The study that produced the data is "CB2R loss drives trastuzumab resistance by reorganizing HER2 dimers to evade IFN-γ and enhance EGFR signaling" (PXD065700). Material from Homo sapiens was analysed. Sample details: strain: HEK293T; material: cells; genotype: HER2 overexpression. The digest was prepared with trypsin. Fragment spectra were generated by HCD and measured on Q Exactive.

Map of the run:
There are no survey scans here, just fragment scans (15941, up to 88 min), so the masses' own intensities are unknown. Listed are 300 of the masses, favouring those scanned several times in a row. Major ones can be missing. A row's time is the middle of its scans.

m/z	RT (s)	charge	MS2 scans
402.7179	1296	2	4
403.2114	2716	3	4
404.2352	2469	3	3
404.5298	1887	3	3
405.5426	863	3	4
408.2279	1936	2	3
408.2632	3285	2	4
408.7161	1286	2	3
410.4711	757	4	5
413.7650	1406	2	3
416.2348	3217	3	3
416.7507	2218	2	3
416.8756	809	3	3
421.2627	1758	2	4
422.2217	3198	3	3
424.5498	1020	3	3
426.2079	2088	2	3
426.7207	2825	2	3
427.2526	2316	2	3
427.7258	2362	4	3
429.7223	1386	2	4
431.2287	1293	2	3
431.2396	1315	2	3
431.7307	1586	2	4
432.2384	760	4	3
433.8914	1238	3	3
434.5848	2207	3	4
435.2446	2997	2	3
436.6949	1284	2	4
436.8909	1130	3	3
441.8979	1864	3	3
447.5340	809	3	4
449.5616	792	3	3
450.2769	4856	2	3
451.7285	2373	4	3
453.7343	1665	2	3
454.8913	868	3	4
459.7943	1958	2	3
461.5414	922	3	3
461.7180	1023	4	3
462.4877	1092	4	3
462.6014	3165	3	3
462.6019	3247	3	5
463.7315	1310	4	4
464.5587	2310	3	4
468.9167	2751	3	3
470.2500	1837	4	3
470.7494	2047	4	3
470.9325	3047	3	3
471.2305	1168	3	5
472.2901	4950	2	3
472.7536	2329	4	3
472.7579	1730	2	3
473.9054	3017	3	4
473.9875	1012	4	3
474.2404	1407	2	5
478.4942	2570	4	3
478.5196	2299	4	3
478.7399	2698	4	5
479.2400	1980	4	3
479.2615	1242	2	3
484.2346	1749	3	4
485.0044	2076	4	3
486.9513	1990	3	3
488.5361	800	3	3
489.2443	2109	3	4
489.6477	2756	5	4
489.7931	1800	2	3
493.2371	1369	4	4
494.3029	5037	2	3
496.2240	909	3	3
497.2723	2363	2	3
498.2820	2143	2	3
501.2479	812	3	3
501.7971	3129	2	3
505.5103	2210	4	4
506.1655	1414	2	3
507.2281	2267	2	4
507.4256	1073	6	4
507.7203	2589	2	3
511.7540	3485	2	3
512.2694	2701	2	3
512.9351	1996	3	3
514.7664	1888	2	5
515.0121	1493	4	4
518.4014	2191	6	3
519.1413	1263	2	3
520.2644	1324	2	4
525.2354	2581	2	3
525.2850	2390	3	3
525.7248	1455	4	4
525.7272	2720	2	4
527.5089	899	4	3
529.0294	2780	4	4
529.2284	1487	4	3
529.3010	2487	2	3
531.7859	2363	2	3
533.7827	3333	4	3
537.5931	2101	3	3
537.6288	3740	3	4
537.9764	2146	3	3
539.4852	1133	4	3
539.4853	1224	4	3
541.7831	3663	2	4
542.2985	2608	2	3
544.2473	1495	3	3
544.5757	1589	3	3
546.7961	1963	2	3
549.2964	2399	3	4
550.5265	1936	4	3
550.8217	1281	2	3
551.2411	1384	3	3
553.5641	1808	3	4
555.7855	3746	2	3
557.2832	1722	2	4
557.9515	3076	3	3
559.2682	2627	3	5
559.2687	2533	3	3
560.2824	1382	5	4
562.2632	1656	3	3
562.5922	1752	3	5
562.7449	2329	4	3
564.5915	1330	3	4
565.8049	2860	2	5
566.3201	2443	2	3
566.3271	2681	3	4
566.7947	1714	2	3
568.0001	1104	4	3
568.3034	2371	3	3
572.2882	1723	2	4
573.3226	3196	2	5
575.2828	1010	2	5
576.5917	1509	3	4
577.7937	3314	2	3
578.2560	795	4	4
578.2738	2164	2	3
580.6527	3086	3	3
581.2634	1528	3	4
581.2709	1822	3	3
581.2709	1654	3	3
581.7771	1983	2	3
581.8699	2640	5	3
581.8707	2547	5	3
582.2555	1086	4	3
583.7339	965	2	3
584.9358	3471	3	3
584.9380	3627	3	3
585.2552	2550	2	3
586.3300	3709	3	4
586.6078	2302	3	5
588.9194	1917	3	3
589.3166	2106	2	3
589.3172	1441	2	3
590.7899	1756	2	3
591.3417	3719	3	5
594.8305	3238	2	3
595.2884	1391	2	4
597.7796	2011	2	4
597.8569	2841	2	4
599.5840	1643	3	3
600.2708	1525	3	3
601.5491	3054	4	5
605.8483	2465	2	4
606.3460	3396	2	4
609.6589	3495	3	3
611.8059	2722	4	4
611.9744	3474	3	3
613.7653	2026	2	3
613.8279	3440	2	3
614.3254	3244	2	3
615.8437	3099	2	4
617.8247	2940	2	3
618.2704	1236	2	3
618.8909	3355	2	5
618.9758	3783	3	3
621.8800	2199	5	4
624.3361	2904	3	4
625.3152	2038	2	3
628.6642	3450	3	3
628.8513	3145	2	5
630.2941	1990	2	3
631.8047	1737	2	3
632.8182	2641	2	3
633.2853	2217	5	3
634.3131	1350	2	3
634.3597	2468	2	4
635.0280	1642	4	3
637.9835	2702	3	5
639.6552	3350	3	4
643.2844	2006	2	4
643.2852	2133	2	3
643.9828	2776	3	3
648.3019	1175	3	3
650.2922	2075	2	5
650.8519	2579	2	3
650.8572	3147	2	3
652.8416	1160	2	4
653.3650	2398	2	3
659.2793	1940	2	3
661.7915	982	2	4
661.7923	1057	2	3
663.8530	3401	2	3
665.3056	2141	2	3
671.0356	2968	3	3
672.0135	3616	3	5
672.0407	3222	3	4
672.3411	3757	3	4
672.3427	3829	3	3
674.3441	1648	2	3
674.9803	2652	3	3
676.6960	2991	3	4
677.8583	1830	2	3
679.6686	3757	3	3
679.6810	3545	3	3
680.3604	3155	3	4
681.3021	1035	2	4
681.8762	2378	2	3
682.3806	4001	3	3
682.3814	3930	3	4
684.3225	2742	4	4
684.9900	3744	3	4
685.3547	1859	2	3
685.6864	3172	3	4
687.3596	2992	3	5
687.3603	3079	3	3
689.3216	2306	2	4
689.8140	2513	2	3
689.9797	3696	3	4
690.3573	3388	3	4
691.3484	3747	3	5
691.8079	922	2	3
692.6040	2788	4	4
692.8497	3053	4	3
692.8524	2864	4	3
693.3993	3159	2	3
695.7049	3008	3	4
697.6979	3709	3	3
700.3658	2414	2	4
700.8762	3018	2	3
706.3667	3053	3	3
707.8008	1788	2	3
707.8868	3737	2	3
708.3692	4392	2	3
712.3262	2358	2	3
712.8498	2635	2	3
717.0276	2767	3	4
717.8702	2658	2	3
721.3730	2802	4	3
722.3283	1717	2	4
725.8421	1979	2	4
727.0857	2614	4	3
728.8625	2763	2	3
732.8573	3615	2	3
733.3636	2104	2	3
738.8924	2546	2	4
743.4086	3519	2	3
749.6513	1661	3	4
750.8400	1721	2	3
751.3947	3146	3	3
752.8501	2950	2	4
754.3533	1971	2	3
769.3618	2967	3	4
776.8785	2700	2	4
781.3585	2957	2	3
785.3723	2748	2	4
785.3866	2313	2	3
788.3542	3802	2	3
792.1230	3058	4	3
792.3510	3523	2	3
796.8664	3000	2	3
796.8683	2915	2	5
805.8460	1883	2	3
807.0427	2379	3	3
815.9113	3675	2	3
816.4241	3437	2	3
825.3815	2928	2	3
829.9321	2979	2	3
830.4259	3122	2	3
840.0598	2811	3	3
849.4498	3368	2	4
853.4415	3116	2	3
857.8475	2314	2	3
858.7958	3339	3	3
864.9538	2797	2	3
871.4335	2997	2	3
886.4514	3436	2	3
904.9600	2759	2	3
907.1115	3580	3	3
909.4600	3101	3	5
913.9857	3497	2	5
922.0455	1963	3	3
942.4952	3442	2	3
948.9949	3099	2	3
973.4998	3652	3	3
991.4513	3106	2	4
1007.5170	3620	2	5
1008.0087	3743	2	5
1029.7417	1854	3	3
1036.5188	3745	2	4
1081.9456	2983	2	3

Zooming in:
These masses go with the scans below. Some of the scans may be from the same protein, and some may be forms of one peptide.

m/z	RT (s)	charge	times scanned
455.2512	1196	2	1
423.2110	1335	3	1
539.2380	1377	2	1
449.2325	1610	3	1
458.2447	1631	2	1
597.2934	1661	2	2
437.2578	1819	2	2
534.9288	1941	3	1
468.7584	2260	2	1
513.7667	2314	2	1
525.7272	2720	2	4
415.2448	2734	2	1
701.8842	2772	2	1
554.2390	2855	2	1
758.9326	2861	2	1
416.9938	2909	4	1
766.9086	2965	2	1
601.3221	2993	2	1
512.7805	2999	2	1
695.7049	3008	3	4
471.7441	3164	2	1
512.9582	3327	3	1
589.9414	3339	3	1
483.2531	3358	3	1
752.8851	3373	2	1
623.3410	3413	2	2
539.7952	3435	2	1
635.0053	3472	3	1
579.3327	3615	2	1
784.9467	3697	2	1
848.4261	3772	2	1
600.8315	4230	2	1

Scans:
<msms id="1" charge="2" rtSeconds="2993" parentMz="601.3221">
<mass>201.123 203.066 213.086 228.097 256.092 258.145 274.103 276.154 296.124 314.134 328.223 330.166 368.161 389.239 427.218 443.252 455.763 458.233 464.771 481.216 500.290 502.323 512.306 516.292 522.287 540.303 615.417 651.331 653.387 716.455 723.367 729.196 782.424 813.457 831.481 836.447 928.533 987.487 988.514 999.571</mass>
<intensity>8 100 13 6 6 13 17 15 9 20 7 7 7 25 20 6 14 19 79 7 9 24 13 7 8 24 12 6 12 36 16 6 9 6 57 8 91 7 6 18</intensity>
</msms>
Top candidate: SDAPDTLLLEK
P(correct): 99%
Ion assignments: b2 = 203.066; y8 = 928.533; y8^2 = 464.771; y7 = 831.481; y6 = 716.455; y3 = 389.239; y4 = 502.323; internal-PDTLL = 540.303; internal-PDT = 314.134; internal-PDTL = 427.218; y9 = 999.571; b3 = 274.103; y2 = 276.154; y8-H2O^2 = 455.763; internal-PD = 213.086; y2-H2O = 258.145; internal-PDTLLL = 653.387; y9^2 = 500.290; internal-PDT-H2O = 296.124; internal-DTL = 330.166; internal-TLL = 328.223; b3-H2O = 256.092; internal-DTLL = 443.252

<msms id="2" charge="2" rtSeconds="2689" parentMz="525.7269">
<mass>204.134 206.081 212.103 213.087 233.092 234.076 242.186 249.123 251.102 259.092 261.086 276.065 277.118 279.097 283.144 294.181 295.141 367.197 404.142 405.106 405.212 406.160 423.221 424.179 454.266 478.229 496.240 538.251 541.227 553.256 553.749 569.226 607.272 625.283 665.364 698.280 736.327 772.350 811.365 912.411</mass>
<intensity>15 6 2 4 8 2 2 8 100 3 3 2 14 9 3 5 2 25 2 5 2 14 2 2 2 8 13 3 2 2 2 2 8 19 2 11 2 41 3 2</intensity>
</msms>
Top candidate: DYFEEYGK
P(correct): 99%
Ion assignments: a2 = 251.102; y6 = 772.350; y3 = 367.197; y5 = 625.283; y2 = 204.134; internal-FEE = 406.160; internal-FE = 277.118; y4 = 496.240; b2 = 279.097; y5-H2O = 607.272; y4-H2O = 478.229; internal-FE-CO = 249.123; internal-EE = 259.092; b2-H2O = 261.086; internal-YFEE = 569.226

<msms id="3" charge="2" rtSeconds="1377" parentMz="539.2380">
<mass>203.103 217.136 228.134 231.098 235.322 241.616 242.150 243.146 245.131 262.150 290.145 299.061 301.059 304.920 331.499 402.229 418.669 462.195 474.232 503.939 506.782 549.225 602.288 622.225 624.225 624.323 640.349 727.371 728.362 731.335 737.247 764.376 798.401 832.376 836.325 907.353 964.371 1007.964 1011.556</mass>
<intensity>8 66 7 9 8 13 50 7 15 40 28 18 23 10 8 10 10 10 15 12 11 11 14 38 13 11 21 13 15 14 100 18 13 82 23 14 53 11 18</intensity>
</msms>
Top candidate: IGAVN(+0.98)C(+57.02)GDDR
P(correct): 99%
Ion assignments: y6 = 737.247; y9 = 964.371; b3 = 242.150; y5 = 622.225; y2 = 290.145; y7 = 836.325; y8 = 907.353; y4 = 462.195; y7^2 = 418.669; internal-GAV = 228.134

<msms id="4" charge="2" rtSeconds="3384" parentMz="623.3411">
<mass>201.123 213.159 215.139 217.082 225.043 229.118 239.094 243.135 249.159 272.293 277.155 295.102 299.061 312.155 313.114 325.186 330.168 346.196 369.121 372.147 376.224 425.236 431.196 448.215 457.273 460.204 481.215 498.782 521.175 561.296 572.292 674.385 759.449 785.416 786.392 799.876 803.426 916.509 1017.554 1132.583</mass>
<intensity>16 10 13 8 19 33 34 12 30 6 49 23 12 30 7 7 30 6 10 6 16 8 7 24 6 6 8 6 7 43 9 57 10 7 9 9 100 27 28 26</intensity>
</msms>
Top candidate: IDTIEIITD(+57.02)R
P(correct): 70%
Ion assignments: y6 = 803.426; y5 = 674.385; y4 = 561.296; b2 = 229.118; b3 = 330.168; b3-H2O = 312.155; y8 = 1017.554; y7 = 916.509; y9 = 1132.583; y3 = 448.215; a2 = 201.123; internal-TI = 215.139; internal-IE = 243.135; b5 = 572.292; y6-NH3 = 786.392; b4-H2O = 425.236; internal-DT = 217.082; y6-H2O = 785.416

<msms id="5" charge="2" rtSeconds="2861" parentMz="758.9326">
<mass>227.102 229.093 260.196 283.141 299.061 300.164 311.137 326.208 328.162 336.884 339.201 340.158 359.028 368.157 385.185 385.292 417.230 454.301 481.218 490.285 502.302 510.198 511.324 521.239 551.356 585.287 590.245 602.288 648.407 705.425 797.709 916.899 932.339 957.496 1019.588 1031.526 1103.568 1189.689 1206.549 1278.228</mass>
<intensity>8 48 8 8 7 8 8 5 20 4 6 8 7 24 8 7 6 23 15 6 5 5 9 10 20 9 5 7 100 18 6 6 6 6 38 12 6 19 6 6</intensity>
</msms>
Top candidate: (+57.02)-GNVGIGGSAVPPPPIK
P(correct): 75%
Ion assignments: y6 = 648.407; b2 = 229.093; y11 = 1019.588; b4-NH3 = 368.157; y4 = 454.301; y5 = 551.356; b3 = 328.162; y13 = 1189.689; a3 = 300.164; b4 = 385.185; b3-NH3 = 311.137; y2 = 260.196; internal-PPPPI = 502.302

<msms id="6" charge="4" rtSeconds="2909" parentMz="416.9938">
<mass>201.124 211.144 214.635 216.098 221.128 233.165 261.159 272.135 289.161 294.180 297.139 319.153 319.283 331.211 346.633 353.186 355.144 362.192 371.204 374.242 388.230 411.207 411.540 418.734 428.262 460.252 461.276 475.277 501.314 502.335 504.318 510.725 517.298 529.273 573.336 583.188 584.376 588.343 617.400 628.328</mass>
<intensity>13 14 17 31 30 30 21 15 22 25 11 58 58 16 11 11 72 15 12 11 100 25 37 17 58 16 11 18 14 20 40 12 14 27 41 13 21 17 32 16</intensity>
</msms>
Top candidate: KIDQHTLLQSIVNR
P(correct): 99%
Ion assignments: y3 = 388.230; y2 = 289.161; b8^2 = 475.277; b7^2 = 418.734; y5 = 588.343; y2-NH3 = 272.135; b6^2 = 362.192; y4 = 501.314; y3-NH3 = 371.204; b6-H2O^2 = 353.186

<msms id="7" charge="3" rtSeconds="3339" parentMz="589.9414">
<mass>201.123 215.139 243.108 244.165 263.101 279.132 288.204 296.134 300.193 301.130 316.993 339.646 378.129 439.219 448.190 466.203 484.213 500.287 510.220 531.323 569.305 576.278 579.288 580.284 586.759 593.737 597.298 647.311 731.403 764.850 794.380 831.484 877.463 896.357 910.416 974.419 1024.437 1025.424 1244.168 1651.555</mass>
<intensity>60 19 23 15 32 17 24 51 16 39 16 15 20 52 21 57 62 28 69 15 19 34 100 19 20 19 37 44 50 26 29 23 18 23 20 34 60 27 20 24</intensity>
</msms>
Top candidate: (+57.02)-HTTSIFDDFAHYEK
P(correct): 55%
Alternatives: H(+57.02)TTSIFDDFAHYEK, probability 15%
Ion assignments, assuming the first: b5-H2O = 579.288; b4 = 484.213; y8 = 1024.437; internal-SI = 201.123; b4-H2O = 466.203; y3 = 439.219; b2 = 296.134; y5 = 647.311; internal-HY = 301.130; b5 = 597.298; b8 = 974.419; y4 = 576.278; internal-FD = 263.101; y6 = 794.380; internal-FDD = 378.129; a5 = 569.305

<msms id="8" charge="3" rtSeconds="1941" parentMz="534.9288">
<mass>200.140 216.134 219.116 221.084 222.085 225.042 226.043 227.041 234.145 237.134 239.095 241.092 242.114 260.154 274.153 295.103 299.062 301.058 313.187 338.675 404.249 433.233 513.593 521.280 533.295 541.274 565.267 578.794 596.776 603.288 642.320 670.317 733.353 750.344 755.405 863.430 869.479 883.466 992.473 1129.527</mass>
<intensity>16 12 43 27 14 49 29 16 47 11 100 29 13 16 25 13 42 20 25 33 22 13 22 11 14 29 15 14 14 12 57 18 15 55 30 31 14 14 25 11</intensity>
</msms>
Top candidate: M(+15.99)VQVHELGC(+57.02)EGISK
P(correct): 99%
Ion assignments: y7 = 750.344; y2 = 234.145; a2 = 219.116; y8 = 863.430; y9 = 992.473; y4 = 404.249; precursor-CH4SO^3 = 513.593; y12-NH3^2 = 670.317; y10^2 = 565.267; y5 = 533.295; y2-H2O = 216.134; y10 = 1129.527

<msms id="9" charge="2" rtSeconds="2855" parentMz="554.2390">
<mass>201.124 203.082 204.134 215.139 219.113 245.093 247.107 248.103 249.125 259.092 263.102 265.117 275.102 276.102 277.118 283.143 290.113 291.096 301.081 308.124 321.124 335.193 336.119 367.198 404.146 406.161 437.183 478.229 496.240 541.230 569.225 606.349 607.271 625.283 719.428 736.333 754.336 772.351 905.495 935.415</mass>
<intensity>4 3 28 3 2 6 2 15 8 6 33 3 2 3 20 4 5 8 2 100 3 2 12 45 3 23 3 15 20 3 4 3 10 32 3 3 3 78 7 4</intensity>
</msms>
Compared with scan 2, the neutral mass is about 57.02 Da heavier. Shared peaks include scan 2's y2, y3, y4, y5 and y6. Moved by the same mass: that scan's b2 to 336.119.
Top candidate: (+57.02)-DYFEEYGK
P(correct): 80%
Alternatives: D(+57.02)YFEEYGK, probability 10%
Ion assignments, assuming the first: a2 = 308.124; y6 = 772.351; y3 = 367.198; y5 = 625.283; y2 = 204.134; internal-FEE = 406.161; internal-FE = 277.118; y4 = 496.240; y4-H2O = 478.229; b2 = 336.119; y5-H2O = 607.271; internal-FE-CO = 249.125; internal-EE = 259.092; y7 = 935.415; internal-YFEE = 569.225; y6-H2O = 754.336

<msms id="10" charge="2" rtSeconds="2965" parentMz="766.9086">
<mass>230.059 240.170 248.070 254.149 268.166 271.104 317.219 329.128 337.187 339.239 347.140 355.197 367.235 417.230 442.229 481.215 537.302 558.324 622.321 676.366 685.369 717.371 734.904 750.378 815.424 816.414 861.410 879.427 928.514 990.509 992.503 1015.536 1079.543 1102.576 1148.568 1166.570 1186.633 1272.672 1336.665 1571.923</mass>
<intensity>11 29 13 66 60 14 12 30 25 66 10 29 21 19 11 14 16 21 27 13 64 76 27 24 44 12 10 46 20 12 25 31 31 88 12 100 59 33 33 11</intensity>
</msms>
Top candidate: VPGISSIEQGM(+15.99)TGLK
P(correct): 99%
Ion assignments: y11 = 1166.570; y11-CH4SO = 1102.576; y14^2 = 717.371; a4 = 339.239; b3 = 254.149; y14-CH4SO^2 = 685.369; internal-PGI = 268.166; y8 = 879.427; y8-CH4SO = 815.424; y13-CH4SO = 1272.672; y13 = 1336.665; y10-CH4SO = 1015.536; y10 = 1079.543; internal-PGIS = 355.197; y6 = 622.321; precursor-CH4SO^2 = 734.904; y9 = 992.503; y7 = 750.378; b4 = 367.235; y6-CH4SO = 558.324; y9-CH4SO = 928.514; y3 = 317.219; y11-H2O = 1148.568; internal-PGISS = 442.229; y8-H2O = 861.410

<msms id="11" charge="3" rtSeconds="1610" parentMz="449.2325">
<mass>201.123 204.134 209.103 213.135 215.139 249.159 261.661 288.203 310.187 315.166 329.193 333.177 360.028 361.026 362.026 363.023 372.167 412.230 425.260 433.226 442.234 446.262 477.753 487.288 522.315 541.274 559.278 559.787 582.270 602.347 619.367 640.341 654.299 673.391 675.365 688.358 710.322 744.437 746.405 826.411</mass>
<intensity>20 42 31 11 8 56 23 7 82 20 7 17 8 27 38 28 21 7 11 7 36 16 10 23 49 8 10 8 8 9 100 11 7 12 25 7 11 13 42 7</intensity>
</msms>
Top candidate: EVYAHAGATLEGK
P(correct): 99%
Ion assignments: y8 = 746.405; y2 = 204.134; y9^2 = 442.234; y7 = 675.365; internal-YAH = 372.167; a2 = 201.123; y3-H2O = 315.166; y3 = 333.177; y4 = 446.262; b7-H2O = 710.322; y10^2 = 477.753; b5-H2O = 582.270; y9-H2O^2 = 433.226

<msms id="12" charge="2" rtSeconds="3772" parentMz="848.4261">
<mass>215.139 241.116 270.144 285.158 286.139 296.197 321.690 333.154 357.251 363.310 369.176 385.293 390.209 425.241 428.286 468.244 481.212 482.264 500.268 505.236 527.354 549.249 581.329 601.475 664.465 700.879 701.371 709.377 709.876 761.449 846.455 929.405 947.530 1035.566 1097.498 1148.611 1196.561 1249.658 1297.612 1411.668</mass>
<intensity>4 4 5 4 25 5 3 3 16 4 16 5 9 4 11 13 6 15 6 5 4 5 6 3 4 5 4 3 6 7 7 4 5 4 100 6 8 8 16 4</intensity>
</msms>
Top candidate: YDPATNSWAYVAPLK
P(correct): 99%
Ion assignments: y3 = 357.251; y4 = 428.286; y11 = 1249.658; y7 = 761.449; y10 = 1148.611; y13^2+i = 709.876; y8 = 947.530; y5 = 527.354; y13^2 = 709.377

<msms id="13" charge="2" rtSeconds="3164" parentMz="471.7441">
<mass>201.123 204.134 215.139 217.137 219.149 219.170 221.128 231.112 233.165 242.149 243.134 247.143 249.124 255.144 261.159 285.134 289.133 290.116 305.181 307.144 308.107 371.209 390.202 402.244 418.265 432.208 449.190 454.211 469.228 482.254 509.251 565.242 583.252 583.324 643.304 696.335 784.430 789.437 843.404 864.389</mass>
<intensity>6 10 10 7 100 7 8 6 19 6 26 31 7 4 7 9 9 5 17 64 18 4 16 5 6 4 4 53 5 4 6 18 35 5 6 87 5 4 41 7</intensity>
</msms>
Top candidate: VFLEFC(+57.02)K
P(correct): 99%
Ion assignments: a2 = 219.149; y5 = 696.335; y2 = 307.144; y3 = 454.211; y6 = 843.404; y4 = 583.252; b2 = 247.143; internal-LE = 243.134; internal-FL-CO = 233.165; internal-FC(+57.02) = 308.107; y4-H2O = 565.242; internal-FLE = 390.202; internal-LE-CO = 215.139; y2-H2O = 289.133; internal-FL = 261.159; y2-NH3 = 290.116

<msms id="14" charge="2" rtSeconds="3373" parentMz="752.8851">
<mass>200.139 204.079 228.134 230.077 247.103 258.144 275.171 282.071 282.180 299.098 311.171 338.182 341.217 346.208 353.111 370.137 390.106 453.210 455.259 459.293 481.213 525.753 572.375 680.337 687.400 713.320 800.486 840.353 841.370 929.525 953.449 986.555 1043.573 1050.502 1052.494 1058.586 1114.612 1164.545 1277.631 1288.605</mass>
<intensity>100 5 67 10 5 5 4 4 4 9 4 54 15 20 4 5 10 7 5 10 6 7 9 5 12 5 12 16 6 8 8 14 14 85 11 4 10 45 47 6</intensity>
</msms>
Top candidate: (+57.02)-AVLNPLC(+57.02)QVDYR
P(correct): 65%
Ion assignments: a2 = 200.139; y8 = 1050.502; b2 = 228.134; y2 = 338.182; y10 = 1277.631; y9 = 1164.545; b3 = 341.217; y7 = 953.449; y3 = 453.210; y8^2 = 525.753; y5 = 680.337; b4 = 455.259

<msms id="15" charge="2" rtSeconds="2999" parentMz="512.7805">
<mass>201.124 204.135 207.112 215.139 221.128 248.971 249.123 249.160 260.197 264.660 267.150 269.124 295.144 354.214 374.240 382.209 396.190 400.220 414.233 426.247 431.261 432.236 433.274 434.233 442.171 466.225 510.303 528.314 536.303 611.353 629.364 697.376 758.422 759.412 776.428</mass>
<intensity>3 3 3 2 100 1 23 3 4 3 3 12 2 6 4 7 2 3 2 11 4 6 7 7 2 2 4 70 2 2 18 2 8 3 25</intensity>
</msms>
Top candidate: TFFTPGNLK
P(correct): 99%
Ion assignments: a2 = 221.128; y5 = 528.314; y7 = 776.428; b2 = 249.123; y6 = 629.364; internal-PGN = 269.124; y7-H2O = 758.422; internal-PGNL = 382.209; y2 = 260.197; y3 = 374.240; y4 = 431.261; internal-FF-CO = 267.150; y5^2 = 264.660; b3 = 396.190; y6-H2O = 611.353; y4-NH3 = 414.233; internal-FF = 295.144

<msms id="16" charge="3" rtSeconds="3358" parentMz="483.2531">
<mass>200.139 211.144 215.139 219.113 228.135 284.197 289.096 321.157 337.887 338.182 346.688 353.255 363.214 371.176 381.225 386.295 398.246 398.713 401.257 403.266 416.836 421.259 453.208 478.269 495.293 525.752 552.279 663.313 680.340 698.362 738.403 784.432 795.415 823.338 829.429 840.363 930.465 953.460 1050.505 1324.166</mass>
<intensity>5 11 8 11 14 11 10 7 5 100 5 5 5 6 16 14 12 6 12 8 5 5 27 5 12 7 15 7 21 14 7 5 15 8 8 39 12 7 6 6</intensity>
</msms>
Top candidate: AVLNPLC(+57.02)QVDYR
P(correct): 99%
Ion assignments: y2 = 338.182; y6 = 840.363; y3 = 453.208; y5 = 680.340; y4 = 552.279; internal-LN = 228.135; b4 = 398.246; b5 = 495.293; internal-PL = 211.144; b3 = 284.197; internal-C(+57.02)Q = 289.096; y6-NH3 = 823.338; y7 = 953.460; y2-NH3 = 321.157; y5-NH3 = 663.313; y8^2 = 525.752; y8 = 1050.505; internal-PLC(+57.02) = 371.176; b5-NH3 = 478.269; internal-LN-CO = 200.139

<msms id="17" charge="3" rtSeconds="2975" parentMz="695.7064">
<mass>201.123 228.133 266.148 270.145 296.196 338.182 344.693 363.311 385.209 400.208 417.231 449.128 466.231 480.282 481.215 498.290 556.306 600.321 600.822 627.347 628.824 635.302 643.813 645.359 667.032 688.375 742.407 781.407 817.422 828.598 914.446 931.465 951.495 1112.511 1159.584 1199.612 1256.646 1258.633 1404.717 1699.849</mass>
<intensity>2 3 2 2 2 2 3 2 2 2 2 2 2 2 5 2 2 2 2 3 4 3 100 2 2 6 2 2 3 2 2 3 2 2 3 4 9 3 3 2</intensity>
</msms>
Top candidate: no confident match

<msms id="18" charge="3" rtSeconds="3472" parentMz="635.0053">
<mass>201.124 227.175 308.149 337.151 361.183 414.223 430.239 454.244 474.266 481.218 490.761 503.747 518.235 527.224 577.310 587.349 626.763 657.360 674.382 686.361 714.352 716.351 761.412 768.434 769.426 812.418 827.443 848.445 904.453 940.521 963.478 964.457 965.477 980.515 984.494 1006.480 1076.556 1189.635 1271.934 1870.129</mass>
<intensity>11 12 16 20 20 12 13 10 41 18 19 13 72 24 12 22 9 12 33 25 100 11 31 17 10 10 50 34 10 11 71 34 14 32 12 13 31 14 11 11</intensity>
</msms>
Top candidate: HGPPEPVLLDSSSILADR
P(correct): 99%
Ion assignments: b7 = 714.352; b5 = 518.235; y9 = 963.478; b8 = 827.443; y4 = 474.266; y8 = 848.445; y6 = 674.382; y10 = 1076.556; y7 = 761.412; a7 = 686.361; y5 = 587.349; y3 = 361.183; b6^2 = 308.149; y11 = 1189.635; internal-LL = 227.175; b8^2 = 414.223; y6-NH3 = 657.360; b9 = 940.521; internal-SI = 201.124

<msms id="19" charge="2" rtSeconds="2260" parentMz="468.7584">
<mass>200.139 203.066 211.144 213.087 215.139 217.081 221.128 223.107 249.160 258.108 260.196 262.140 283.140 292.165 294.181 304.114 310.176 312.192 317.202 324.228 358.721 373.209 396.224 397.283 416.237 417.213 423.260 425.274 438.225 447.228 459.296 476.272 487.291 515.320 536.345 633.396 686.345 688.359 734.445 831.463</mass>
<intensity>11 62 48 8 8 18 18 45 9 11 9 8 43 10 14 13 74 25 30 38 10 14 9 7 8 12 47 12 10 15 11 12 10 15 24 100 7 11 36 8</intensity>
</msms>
Top candidate: SDTPLIYK
P(correct): 99%
Ion assignments: y5 = 633.396; y2 = 310.176; b2 = 203.066; internal-PL = 211.144; y3 = 423.260; internal-PLI = 324.228; y6 = 734.445; y5^2 = 317.202; internal-TPL = 312.192; y4 = 536.345; internal-DT = 217.081; internal-TPL-H2O = 294.181; b3 = 304.114; internal-TPLI = 425.274; y6-H2O^2 = 358.721; internal-PLIY = 487.291; y2-H2O = 292.165; y7-H2O^2 = 416.237; y7-H2O = 831.463

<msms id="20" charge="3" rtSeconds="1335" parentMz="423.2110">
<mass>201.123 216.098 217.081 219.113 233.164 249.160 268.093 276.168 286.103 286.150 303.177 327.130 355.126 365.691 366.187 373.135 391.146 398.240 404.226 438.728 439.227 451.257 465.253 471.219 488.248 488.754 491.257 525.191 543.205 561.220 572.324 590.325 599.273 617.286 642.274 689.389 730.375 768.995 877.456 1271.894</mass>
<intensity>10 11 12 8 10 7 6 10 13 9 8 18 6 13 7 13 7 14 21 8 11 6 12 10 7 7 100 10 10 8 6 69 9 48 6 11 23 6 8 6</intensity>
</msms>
Top candidate: DTSSSTVVSTQR
P(correct): 99%
Ion assignments: y4 = 491.257; y5 = 590.325; y3 = 404.226; b3-H2O = 286.103; b4-H2O = 373.135; b2 = 217.081; y6 = 689.389; internal-TV = 201.123; y2-NH3 = 286.150; b6-H2O = 561.220; y2 = 303.177; b4 = 391.146

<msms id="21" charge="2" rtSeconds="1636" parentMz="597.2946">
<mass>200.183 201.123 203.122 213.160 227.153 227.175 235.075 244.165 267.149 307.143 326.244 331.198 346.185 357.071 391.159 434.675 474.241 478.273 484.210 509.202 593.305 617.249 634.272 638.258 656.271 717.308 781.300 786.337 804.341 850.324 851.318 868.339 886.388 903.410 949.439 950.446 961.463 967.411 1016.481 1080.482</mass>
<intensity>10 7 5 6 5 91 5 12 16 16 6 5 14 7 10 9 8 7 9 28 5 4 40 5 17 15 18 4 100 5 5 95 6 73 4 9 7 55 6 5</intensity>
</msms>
Top candidate: LLVSM(+15.99)C(+57.02)QGNR
P(correct): 99%
Ion assignments: y7-CH4SO = 804.341; y7 = 868.339; b2 = 227.175; y8-CH4SO = 903.410; y8 = 967.411; y5 = 634.272; y6 = 781.300; y6-CH4SO = 717.308; y3 = 346.185; y6^2 = 391.159; y8^2 = 484.210; y7^2 = 434.675; y4 = 474.241; internal-LV = 213.160; b3 = 326.244; y7-NH3 = 851.318; y9 = 1080.482; y7-H2O = 850.324; internal-SM(+15.99) = 235.075; y5-NH3 = 617.249

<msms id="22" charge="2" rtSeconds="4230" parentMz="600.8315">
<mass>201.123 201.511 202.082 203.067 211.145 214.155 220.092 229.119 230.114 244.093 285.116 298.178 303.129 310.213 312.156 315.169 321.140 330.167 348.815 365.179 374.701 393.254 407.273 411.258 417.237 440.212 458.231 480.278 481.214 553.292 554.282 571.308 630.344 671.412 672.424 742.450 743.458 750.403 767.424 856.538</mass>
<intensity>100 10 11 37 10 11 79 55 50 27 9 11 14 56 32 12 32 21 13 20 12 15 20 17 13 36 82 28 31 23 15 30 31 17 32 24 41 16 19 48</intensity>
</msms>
Top candidate: DLTQLPVITSN
P(correct): 99%
Ion assignments: a2 = 201.123; b4 = 458.231; y2 = 220.092; internal-LPV = 310.213; b2 = 229.119; internal-TQ = 230.114; y2-NH3 = 203.067; b4-H2O = 440.212; b3-H2O = 312.156; y3 = 321.140; y6 = 630.344; b5 = 571.308; b5-H2O = 553.292; b3 = 330.167; b7 = 767.424; internal-PVIT = 411.258; b7-NH3 = 750.403; b5-NH3 = 554.282; y3-H2O = 303.129; y2-H2O = 202.082; internal-LP = 211.145

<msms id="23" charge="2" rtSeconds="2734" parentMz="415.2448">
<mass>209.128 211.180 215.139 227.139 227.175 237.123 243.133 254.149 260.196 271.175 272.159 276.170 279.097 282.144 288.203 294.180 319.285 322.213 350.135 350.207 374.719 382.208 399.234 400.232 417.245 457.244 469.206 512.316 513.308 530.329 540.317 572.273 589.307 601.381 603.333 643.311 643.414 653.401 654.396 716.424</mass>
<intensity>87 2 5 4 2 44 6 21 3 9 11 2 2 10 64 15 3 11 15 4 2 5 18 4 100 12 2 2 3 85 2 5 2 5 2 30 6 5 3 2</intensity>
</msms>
Top candidate: LDALELR
P(correct): 40%
Alternatives: LEGLELR, probability 20%
Ion assignments, assuming the first: y3 = 417.245; y4 = 530.329; y2 = 288.203; y3-H2O = 399.234; a3 = 272.159; b3-H2O = 282.144; y2-NH3 = 271.175; internal-LE = 243.133; internal-LE-CO = 215.139; y4-NH3 = 513.308; y4-H2O = 512.316

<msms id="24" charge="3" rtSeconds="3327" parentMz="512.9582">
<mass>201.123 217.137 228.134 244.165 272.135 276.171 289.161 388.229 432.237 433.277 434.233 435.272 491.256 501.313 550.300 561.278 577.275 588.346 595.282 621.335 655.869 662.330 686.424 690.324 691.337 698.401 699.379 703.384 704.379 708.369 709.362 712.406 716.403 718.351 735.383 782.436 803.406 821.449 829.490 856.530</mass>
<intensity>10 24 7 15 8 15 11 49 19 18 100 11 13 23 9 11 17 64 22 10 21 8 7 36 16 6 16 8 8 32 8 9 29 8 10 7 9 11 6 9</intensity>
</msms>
Against scan 6, the neutral mass is about 128.09 Da lighter. Recurring here: that scan's y2, y3, y4 and y5.
Top candidate: IDQHTLLQSIVNR
P(correct): 99%
Ion assignments: y5 = 588.346; y3 = 388.229; b6 = 708.369; y6 = 716.403; y4 = 501.313; b5 = 595.282; b5-H2O = 577.275; b6-NH3 = 691.337; y6-NH3 = 699.379; b7 = 821.449; y2 = 289.161; a2 = 201.123; y12-H2O^2 = 703.384; y2-NH3 = 272.135; y7 = 829.490

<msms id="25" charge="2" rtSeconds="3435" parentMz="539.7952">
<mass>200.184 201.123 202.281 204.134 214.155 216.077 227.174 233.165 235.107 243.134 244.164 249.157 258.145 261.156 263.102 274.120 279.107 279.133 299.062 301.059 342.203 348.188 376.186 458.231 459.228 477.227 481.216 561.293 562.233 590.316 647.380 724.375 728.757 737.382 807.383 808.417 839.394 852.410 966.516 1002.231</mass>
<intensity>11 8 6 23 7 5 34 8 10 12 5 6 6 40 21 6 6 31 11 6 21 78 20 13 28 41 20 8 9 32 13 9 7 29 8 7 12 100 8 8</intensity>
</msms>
Top candidate: unassigned

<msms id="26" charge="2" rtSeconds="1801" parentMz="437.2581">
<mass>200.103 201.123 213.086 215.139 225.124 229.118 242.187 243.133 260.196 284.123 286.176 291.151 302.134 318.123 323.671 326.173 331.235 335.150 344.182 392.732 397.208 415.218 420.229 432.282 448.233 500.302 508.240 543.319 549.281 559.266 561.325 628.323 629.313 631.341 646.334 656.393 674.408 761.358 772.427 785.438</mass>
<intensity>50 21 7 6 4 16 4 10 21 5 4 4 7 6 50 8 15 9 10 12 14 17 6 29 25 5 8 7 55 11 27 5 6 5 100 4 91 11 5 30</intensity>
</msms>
Top candidate: AQLETALK
P(correct): 99%
Ion assignments: y6 = 674.408; b2 = 200.103; y7-NH3 = 785.438; y4 = 432.282; y5 = 561.325; y2 = 260.196; internal-LETA = 415.218; y3 = 331.235; y7-H2O^2 = 392.732; internal-LET = 344.182; internal-LET-H2O = 326.173; internal-ETA = 302.134; y5-H2O = 543.319; internal-ETA-H2O = 284.123; y6-H2O = 656.393; internal-TAL = 286.176; y2-H2O = 242.187

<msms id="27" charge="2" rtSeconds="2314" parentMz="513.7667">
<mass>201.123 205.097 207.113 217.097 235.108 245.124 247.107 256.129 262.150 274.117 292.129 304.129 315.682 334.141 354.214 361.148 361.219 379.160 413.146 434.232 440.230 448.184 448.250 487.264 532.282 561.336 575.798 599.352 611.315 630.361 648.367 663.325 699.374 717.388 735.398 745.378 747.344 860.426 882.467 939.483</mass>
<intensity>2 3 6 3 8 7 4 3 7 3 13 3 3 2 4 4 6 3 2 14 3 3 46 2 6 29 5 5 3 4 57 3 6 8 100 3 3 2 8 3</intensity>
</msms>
Top candidate: SGFSSISVSR
P(correct): 99%
Ion assignments: y7 = 735.398; y6 = 648.367; y4 = 448.250; y5 = 561.336; b3 = 292.129; y8 = 882.467; internal-FS = 235.108; y7-H2O = 717.388; y2 = 262.150; y2-NH3 = 245.124; y3 = 361.219; internal-FS-CO = 207.113; y6-H2O = 630.361; b4-H2O = 361.148; b5-H2O = 448.184; y9 = 939.483; y6-H2O^2 = 315.682; b4 = 379.160; b3-H2O = 274.117; internal-FS-H2O = 217.097; internal-GF = 205.097; internal-SI = 201.123

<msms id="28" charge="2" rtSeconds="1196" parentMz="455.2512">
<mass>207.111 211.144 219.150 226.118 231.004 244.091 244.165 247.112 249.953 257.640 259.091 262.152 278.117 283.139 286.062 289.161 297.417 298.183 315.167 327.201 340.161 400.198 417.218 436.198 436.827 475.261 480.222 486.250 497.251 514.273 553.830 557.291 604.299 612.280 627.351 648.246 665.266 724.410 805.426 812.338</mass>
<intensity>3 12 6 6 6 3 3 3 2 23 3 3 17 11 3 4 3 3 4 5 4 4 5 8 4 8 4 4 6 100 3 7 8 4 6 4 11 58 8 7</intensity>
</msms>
Top candidate: NAPIPQGGR
P(correct): 99%
Ion assignments: y5 = 514.273; y7 = 724.410; y5^2 = 257.640; internal-PI = 211.144; b3 = 283.139; b5-H2O = 475.261; y6 = 627.351; y5-NH3 = 497.251; internal-PQ = 226.118; y4 = 417.218; y3 = 289.161; internal-PQGG = 340.161; y4-NH3 = 400.198

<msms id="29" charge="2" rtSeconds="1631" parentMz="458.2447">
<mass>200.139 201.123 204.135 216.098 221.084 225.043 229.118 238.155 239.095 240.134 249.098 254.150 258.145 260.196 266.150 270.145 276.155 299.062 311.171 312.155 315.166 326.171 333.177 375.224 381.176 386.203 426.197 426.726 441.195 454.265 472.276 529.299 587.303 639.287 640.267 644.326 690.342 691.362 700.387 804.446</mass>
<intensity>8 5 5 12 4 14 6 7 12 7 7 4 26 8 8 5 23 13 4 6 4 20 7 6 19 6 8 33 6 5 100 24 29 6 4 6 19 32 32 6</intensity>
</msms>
Top candidate: (+57.02)-GTLDPVEK
P(correct): 70%
Ion assignments: y4 = 472.276; y6 = 700.387; y5 = 587.303; y2-H2O = 258.145; y2 = 276.155; internal-LDP = 326.171; b2 = 216.098; b4-H2O = 426.197; internal-DPVE = 441.195; internal-LD = 229.118; internal-DPV = 312.155; y3 = 375.224; internal-LD-CO = 201.123; y4-H2O = 454.265; b3-H2O = 311.171

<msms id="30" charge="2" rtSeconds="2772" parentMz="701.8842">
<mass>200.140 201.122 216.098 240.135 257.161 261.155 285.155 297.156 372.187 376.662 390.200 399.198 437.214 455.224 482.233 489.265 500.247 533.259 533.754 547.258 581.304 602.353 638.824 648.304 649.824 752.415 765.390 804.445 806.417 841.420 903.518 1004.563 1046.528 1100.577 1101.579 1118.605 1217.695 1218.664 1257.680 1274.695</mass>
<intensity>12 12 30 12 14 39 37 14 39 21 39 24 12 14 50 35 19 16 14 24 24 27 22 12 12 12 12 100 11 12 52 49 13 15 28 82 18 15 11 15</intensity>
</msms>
Top candidate: (+57.02)-AGVNTVTTLVENK
P(correct): 75%
Ion assignments: y7 = 804.445; y10 = 1118.605; y8 = 903.518; b5-H2O = 482.233; y9 = 1004.563; y3 = 390.200; y3-H2O = 372.187; y2 = 261.155; b3 = 285.155; y4 = 489.265; internal-NT = 216.098; y10-NH3 = 1101.579; y5 = 602.353; b4 = 399.198; b6-H2O = 581.304; b5 = 500.247; y12 = 1274.695; a3 = 257.161; internal-TV = 201.122; y12-NH3 = 1257.680

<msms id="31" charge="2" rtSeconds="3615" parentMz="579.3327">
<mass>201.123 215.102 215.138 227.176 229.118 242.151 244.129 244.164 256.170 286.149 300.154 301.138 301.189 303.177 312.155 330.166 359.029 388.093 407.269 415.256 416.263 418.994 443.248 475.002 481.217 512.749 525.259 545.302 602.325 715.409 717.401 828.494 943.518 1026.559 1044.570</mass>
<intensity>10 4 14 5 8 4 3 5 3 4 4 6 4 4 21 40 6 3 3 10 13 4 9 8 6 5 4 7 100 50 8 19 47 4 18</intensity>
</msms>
Top candidate: LTDLLGELQR
P(correct): 99%
Ion assignments: y5 = 602.325; y6 = 715.409; y8 = 943.518; b3 = 330.166; b3-H2O = 312.155; y7 = 828.494; y9 = 1044.570; b2 = 215.138; y3 = 416.263; a4 = 415.256; internal-DL-CO = 201.123; b4 = 443.248; internal-DL = 229.118; y4 = 545.302; internal-LL = 227.176; y2 = 303.177; internal-LQ = 242.151; y2-NH3 = 286.149; internal-LGE = 300.154; y9-H2O = 1026.559

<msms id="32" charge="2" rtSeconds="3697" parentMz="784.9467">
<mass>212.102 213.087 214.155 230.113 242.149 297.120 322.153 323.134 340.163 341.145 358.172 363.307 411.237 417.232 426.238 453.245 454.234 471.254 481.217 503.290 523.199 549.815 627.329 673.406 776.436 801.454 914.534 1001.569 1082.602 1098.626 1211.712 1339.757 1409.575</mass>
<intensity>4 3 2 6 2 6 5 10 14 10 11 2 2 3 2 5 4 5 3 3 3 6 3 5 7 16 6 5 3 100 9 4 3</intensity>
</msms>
Top candidate: QTQLPSLGAGLLQSR
P(correct): 99%
Ion assignments: y11 = 1098.626; y8 = 801.454; b3-H2O = 340.163; b3 = 358.172; b3-NH3 = 341.145; y12 = 1211.712; precursor-NH3^2 = 776.436; y11^2 = 549.815; b2 = 230.113; y9 = 914.534; y10 = 1001.569; y6 = 673.406; b4-H2O = 453.245; b4 = 471.254; b4-NH3 = 454.234; y13 = 1339.757; b2-H2O = 212.102; y4 = 503.290; b2-NH3 = 213.087; internal-QL = 242.149; internal-QL-CO = 214.155

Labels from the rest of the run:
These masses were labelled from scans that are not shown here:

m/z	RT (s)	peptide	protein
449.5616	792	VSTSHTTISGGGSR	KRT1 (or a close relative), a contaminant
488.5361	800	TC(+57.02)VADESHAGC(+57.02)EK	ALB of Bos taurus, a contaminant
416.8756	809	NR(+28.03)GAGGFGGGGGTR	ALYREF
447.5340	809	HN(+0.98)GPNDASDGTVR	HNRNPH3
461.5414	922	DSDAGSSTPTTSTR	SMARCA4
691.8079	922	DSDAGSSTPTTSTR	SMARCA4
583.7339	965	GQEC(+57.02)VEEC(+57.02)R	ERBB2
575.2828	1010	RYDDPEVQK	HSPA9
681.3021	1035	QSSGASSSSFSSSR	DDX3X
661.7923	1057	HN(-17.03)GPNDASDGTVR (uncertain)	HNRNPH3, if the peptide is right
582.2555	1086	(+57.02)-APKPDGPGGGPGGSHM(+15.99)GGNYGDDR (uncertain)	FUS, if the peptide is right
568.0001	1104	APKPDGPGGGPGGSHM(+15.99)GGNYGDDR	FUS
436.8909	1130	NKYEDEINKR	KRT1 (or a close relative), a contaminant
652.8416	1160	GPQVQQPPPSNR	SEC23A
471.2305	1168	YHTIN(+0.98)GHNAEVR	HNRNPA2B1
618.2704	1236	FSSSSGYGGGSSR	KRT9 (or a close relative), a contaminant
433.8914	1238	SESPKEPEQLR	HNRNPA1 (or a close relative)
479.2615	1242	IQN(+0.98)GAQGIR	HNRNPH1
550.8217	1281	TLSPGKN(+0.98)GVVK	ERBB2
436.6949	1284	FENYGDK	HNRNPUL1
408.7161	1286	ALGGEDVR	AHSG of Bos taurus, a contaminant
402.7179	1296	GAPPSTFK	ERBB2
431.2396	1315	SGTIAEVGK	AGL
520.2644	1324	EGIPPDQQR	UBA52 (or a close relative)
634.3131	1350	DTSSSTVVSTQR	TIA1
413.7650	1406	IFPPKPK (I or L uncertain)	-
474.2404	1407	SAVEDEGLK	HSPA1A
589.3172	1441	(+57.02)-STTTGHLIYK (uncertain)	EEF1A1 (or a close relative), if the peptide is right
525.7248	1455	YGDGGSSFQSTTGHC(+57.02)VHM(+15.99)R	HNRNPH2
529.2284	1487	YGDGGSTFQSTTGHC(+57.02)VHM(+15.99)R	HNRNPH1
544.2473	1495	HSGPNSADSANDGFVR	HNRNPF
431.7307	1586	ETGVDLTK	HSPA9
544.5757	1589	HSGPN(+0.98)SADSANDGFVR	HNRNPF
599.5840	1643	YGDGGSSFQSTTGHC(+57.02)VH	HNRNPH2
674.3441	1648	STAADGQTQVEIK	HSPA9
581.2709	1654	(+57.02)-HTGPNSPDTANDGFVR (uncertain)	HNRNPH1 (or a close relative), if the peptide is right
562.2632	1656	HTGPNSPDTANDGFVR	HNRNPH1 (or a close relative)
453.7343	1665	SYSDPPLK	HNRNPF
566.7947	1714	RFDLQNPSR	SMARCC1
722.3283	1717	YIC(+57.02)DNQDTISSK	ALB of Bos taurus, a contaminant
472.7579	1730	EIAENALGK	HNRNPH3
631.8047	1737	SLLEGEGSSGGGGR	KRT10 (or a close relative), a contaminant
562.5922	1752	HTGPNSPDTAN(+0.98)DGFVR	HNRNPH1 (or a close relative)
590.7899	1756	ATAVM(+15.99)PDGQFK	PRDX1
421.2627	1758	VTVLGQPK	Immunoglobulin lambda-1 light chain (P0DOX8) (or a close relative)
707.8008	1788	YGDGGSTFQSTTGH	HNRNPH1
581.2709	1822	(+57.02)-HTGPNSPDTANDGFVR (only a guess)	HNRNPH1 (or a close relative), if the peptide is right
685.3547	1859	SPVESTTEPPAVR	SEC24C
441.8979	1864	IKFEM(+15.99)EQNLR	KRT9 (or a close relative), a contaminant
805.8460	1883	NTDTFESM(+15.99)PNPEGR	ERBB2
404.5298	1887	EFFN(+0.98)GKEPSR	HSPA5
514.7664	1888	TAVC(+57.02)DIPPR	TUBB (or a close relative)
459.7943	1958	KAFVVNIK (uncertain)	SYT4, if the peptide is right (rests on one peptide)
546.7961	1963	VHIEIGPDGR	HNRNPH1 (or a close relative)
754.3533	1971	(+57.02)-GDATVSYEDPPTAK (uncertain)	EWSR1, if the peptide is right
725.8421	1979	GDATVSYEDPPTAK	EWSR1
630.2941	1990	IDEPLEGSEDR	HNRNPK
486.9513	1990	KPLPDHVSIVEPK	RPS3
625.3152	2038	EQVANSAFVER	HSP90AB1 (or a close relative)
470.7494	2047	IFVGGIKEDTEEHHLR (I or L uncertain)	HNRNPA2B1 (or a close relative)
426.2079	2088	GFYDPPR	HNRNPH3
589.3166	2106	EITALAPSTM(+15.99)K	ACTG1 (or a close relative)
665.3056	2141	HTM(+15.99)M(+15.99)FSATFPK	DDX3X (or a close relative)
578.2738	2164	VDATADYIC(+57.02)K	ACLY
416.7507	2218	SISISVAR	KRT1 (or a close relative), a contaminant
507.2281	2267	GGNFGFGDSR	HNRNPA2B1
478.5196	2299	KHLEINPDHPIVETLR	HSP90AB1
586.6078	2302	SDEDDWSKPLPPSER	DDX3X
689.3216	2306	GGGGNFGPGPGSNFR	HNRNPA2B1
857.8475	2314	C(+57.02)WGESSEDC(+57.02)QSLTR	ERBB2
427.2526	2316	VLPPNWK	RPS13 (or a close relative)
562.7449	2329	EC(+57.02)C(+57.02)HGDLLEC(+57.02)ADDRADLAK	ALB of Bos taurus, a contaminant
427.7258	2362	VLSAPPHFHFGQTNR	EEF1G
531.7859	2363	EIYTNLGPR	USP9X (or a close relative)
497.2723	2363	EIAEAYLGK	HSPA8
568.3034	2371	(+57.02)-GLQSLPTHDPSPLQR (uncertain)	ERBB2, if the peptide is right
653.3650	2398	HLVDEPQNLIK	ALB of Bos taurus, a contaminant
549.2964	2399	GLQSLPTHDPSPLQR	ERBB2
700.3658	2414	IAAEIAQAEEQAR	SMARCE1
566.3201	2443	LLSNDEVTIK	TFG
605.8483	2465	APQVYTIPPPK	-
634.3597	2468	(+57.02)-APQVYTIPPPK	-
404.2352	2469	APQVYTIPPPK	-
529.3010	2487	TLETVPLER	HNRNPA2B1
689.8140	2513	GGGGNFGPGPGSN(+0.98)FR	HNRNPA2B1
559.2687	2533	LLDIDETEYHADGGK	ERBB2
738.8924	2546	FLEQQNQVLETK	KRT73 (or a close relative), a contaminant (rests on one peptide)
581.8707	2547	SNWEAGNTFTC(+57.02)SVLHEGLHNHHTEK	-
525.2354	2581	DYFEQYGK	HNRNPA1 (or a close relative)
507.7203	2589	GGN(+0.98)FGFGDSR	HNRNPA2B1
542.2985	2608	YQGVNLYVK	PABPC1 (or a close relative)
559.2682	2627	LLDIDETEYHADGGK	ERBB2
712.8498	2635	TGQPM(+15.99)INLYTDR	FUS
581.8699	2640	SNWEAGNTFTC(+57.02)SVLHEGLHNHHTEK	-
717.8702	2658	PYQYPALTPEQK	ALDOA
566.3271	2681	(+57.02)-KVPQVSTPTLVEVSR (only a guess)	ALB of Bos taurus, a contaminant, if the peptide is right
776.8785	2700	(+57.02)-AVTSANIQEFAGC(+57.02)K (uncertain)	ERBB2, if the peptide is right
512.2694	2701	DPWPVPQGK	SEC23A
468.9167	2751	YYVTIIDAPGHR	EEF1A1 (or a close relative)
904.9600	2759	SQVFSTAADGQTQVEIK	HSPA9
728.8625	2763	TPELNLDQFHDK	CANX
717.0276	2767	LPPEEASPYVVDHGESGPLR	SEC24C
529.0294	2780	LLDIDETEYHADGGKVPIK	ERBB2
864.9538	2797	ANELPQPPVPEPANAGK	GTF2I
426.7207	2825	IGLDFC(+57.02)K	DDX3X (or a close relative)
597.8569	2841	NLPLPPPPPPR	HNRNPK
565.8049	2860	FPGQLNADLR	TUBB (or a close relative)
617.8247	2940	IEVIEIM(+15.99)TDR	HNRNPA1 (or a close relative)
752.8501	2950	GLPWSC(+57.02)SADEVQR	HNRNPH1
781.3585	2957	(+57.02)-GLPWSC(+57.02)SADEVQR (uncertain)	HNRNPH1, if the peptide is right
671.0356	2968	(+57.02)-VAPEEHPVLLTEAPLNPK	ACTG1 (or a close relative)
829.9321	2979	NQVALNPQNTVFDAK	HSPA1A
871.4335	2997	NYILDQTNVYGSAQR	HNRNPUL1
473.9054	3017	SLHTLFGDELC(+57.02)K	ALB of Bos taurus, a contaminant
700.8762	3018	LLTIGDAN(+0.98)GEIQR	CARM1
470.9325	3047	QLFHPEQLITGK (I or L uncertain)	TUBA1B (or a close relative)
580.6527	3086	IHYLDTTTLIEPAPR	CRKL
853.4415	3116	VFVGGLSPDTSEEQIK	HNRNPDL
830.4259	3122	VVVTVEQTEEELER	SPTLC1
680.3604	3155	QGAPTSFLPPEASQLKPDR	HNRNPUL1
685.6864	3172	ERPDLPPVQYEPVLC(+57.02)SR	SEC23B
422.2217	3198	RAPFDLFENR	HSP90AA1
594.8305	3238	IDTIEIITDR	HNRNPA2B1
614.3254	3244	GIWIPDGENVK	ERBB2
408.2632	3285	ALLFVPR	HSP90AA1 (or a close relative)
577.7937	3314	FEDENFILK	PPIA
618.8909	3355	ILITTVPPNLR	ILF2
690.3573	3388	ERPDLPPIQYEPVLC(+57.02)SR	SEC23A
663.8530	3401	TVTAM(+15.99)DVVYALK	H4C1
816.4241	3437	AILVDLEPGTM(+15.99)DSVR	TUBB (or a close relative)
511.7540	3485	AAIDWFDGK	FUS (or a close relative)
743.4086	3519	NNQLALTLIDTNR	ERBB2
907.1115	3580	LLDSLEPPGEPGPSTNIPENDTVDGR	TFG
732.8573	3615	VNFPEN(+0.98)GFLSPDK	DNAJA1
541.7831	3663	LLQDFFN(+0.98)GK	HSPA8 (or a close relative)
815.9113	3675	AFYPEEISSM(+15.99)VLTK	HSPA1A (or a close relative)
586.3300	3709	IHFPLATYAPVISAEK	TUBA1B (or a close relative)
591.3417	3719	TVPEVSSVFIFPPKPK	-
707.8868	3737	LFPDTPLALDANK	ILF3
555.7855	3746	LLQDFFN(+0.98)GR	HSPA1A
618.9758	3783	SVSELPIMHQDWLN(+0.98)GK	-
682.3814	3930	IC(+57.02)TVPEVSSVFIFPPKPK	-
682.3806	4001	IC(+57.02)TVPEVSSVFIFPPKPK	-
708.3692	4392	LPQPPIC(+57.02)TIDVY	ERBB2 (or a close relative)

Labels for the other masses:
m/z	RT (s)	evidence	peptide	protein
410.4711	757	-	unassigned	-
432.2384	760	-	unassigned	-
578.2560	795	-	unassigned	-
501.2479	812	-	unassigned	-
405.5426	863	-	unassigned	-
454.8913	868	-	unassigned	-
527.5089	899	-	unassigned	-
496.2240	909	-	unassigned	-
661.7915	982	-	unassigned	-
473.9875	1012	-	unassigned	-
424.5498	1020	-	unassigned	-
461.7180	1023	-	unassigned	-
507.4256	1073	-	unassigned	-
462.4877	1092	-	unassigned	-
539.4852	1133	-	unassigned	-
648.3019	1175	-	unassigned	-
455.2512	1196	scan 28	NAPIPQGGR	SEC23A
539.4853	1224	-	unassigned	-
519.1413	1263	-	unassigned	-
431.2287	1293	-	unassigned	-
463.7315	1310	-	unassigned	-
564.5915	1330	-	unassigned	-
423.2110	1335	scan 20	DTSSSTVVSTQR	TIA1
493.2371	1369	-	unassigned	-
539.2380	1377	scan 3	IGAVN(+0.98)C(+57.02)GDDR	DNAJC10
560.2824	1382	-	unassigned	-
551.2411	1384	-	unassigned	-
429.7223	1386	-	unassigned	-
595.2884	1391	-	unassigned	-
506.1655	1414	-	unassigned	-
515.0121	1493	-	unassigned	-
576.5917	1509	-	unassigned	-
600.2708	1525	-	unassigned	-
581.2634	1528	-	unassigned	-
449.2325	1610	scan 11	EVYAHAGATLEGK	KLHL22
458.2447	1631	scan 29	(+57.02)-GTLDPVEK (uncertain)	HSPA8, if the peptide is right
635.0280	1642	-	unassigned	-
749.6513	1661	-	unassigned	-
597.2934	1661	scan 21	LLVSM(+15.99)C(+57.02)QGNR	ANXA7
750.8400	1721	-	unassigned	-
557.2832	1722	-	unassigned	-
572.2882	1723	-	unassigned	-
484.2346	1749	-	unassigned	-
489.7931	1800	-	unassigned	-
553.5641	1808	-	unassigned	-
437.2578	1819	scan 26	AQLETALK	MOV10 (or a close relative)
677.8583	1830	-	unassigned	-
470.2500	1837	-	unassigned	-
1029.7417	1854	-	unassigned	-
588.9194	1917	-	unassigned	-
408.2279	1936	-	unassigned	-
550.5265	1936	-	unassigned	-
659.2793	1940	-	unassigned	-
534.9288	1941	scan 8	M(+15.99)VQVHELGC(+57.02)EGISK	SEC23A
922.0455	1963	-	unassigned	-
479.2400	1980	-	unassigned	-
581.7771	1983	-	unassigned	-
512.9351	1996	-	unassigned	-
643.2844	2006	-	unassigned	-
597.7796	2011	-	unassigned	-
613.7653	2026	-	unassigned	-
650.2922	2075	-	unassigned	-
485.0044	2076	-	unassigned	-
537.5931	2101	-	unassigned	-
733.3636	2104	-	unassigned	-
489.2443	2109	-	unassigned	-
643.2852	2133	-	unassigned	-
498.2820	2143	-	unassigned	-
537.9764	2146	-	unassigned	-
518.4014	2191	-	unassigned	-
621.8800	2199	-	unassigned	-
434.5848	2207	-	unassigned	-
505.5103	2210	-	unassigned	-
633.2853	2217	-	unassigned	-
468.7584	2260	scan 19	SDTPLIYK	IARS1
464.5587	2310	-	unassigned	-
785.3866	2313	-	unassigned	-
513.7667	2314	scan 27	SGFSSISVSR	KRT6B (or a close relative), a contaminant
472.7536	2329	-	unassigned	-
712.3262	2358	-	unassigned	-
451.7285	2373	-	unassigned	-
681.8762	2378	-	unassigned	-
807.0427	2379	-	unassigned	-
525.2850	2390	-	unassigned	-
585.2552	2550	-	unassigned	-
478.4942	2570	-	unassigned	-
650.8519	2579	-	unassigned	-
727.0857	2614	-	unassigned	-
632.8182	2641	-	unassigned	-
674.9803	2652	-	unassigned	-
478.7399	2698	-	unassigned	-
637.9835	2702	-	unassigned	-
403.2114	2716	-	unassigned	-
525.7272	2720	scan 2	DYFEEYGK	HNRNPA2B1
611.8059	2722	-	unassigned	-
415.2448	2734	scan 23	LDALELR (only a guess)	-
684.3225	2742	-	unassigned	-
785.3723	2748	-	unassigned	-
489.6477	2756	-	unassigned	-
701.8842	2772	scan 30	(+57.02)-AGVNTVTTLVENK (uncertain)	RPL7A, if the peptide is right
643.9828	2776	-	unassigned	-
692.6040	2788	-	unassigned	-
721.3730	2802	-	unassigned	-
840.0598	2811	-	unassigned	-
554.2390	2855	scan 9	(+57.02)-DYFEEYGK (site uncertain)	HNRNPA2B1
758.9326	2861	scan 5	(+57.02)-GNVGIGGSAVPPPPIK (uncertain)	YTHDF3, if the peptide is right
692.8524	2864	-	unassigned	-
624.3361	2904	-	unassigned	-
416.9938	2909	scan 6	KIDQHTLLQSIVNR	TNRC6A
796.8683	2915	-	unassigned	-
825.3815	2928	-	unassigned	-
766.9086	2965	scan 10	VPGISSIEQGM(+15.99)TGLK	YTHDF3
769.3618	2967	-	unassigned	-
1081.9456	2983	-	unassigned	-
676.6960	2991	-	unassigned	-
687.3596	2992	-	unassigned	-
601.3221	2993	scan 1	SDAPDTLLLEK	RABGGTB
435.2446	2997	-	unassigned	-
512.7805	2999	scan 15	TFFTPGNLK	DDX17
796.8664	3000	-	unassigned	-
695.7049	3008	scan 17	unassigned	-
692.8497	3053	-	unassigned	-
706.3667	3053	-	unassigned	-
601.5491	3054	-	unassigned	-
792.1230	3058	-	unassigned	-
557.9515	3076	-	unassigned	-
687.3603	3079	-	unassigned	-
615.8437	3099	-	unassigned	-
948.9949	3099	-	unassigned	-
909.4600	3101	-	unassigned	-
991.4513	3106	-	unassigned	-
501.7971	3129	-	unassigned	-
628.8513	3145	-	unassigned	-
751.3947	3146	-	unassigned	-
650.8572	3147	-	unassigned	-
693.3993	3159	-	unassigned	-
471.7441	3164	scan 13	VFLEFC(+57.02)K	MOV10
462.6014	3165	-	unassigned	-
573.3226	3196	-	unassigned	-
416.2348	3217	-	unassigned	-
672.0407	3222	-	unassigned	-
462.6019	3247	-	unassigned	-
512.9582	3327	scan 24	IDQHTLLQSIVNR	TNRC6A
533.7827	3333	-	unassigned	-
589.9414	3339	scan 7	(+57.02)-HTTSIFDDFAHYEK (uncertain)	YTHDF3 (or a close relative), if the peptide is right
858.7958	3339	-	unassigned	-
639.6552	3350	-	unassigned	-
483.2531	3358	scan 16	AVLNPLC(+57.02)QVDYR	SEC23A (or a close relative)
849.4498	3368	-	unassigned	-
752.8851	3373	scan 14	(+57.02)-AVLNPLC(+57.02)QVDYR (uncertain)	SEC23A (or a close relative), if the peptide is right
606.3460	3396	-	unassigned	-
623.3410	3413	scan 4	IDTIEIITD(+57.02)R (uncertain)	HNRNPA2B1, if the peptide is right
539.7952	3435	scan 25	unassigned	-
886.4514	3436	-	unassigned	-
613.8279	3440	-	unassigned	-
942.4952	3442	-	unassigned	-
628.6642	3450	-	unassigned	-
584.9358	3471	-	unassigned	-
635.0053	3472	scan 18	HGPPEPVLLDSSSILADR	SEC23B
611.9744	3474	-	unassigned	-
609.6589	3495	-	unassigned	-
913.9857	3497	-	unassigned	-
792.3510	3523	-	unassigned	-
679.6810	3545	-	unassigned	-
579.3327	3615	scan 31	LTDLLGELQR	SEC23A (or a close relative)
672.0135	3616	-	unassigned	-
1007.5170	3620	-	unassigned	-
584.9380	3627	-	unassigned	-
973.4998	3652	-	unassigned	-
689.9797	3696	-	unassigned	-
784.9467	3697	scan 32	QTQLPSLGAGLLQSR	SEC24B
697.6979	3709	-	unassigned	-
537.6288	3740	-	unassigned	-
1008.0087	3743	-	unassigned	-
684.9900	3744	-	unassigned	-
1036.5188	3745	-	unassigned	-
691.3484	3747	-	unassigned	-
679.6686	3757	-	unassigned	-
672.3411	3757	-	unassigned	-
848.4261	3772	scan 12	YDPATNSWAYVAPLK	KLHL22
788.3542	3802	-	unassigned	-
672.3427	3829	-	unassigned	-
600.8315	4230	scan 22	DLTQLPVITSN	SEC24B
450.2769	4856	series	likely a PEG-type polymer or detergent, one of a series with steps of C2H4O	-
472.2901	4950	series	likely a PEG-type polymer or detergent, one of a series with steps of C2H4O	-
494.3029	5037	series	likely a PEG-type polymer or detergent, one of a series with steps of C2H4O	-

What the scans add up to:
- Scans 6 and 24: 2 peptides of Trinucleotide repeat-containing gene 6A protein (TNRC6A, Q8NDV7). These scans cover residues 697-710 of its 1962 residues.
- Scans 8, 16, 28 and 31: 4 peptides of Protein transport protein Sec23A (SEC23A, Q15436). These scans cover residues 68-79, 172-185, 240-249 and 468-476 of its 765 residues. 2 of the peptides could also come from a close relative. Scan 14 may belong here too.
- Scans 11 and 12: 2 peptides of Kelch-like protein 22 (KLHL22, Q53GT1). These scans cover residues 419-433 and 435-447 of its 634 residues.
- Scans 13 and 26: 2 peptides of Helicase MOV-10 (MOV10, Q9HCE1). These scans cover residues 325-332 and 933-939 of its 1003 residues. 1 of the peptides could also come from a close relative.
- Scans 22 and 32: 2 peptides of Protein transport protein Sec24B (SEC24B, O95487). These scans cover residues 590-600 and 812-826 of its 1268 residues.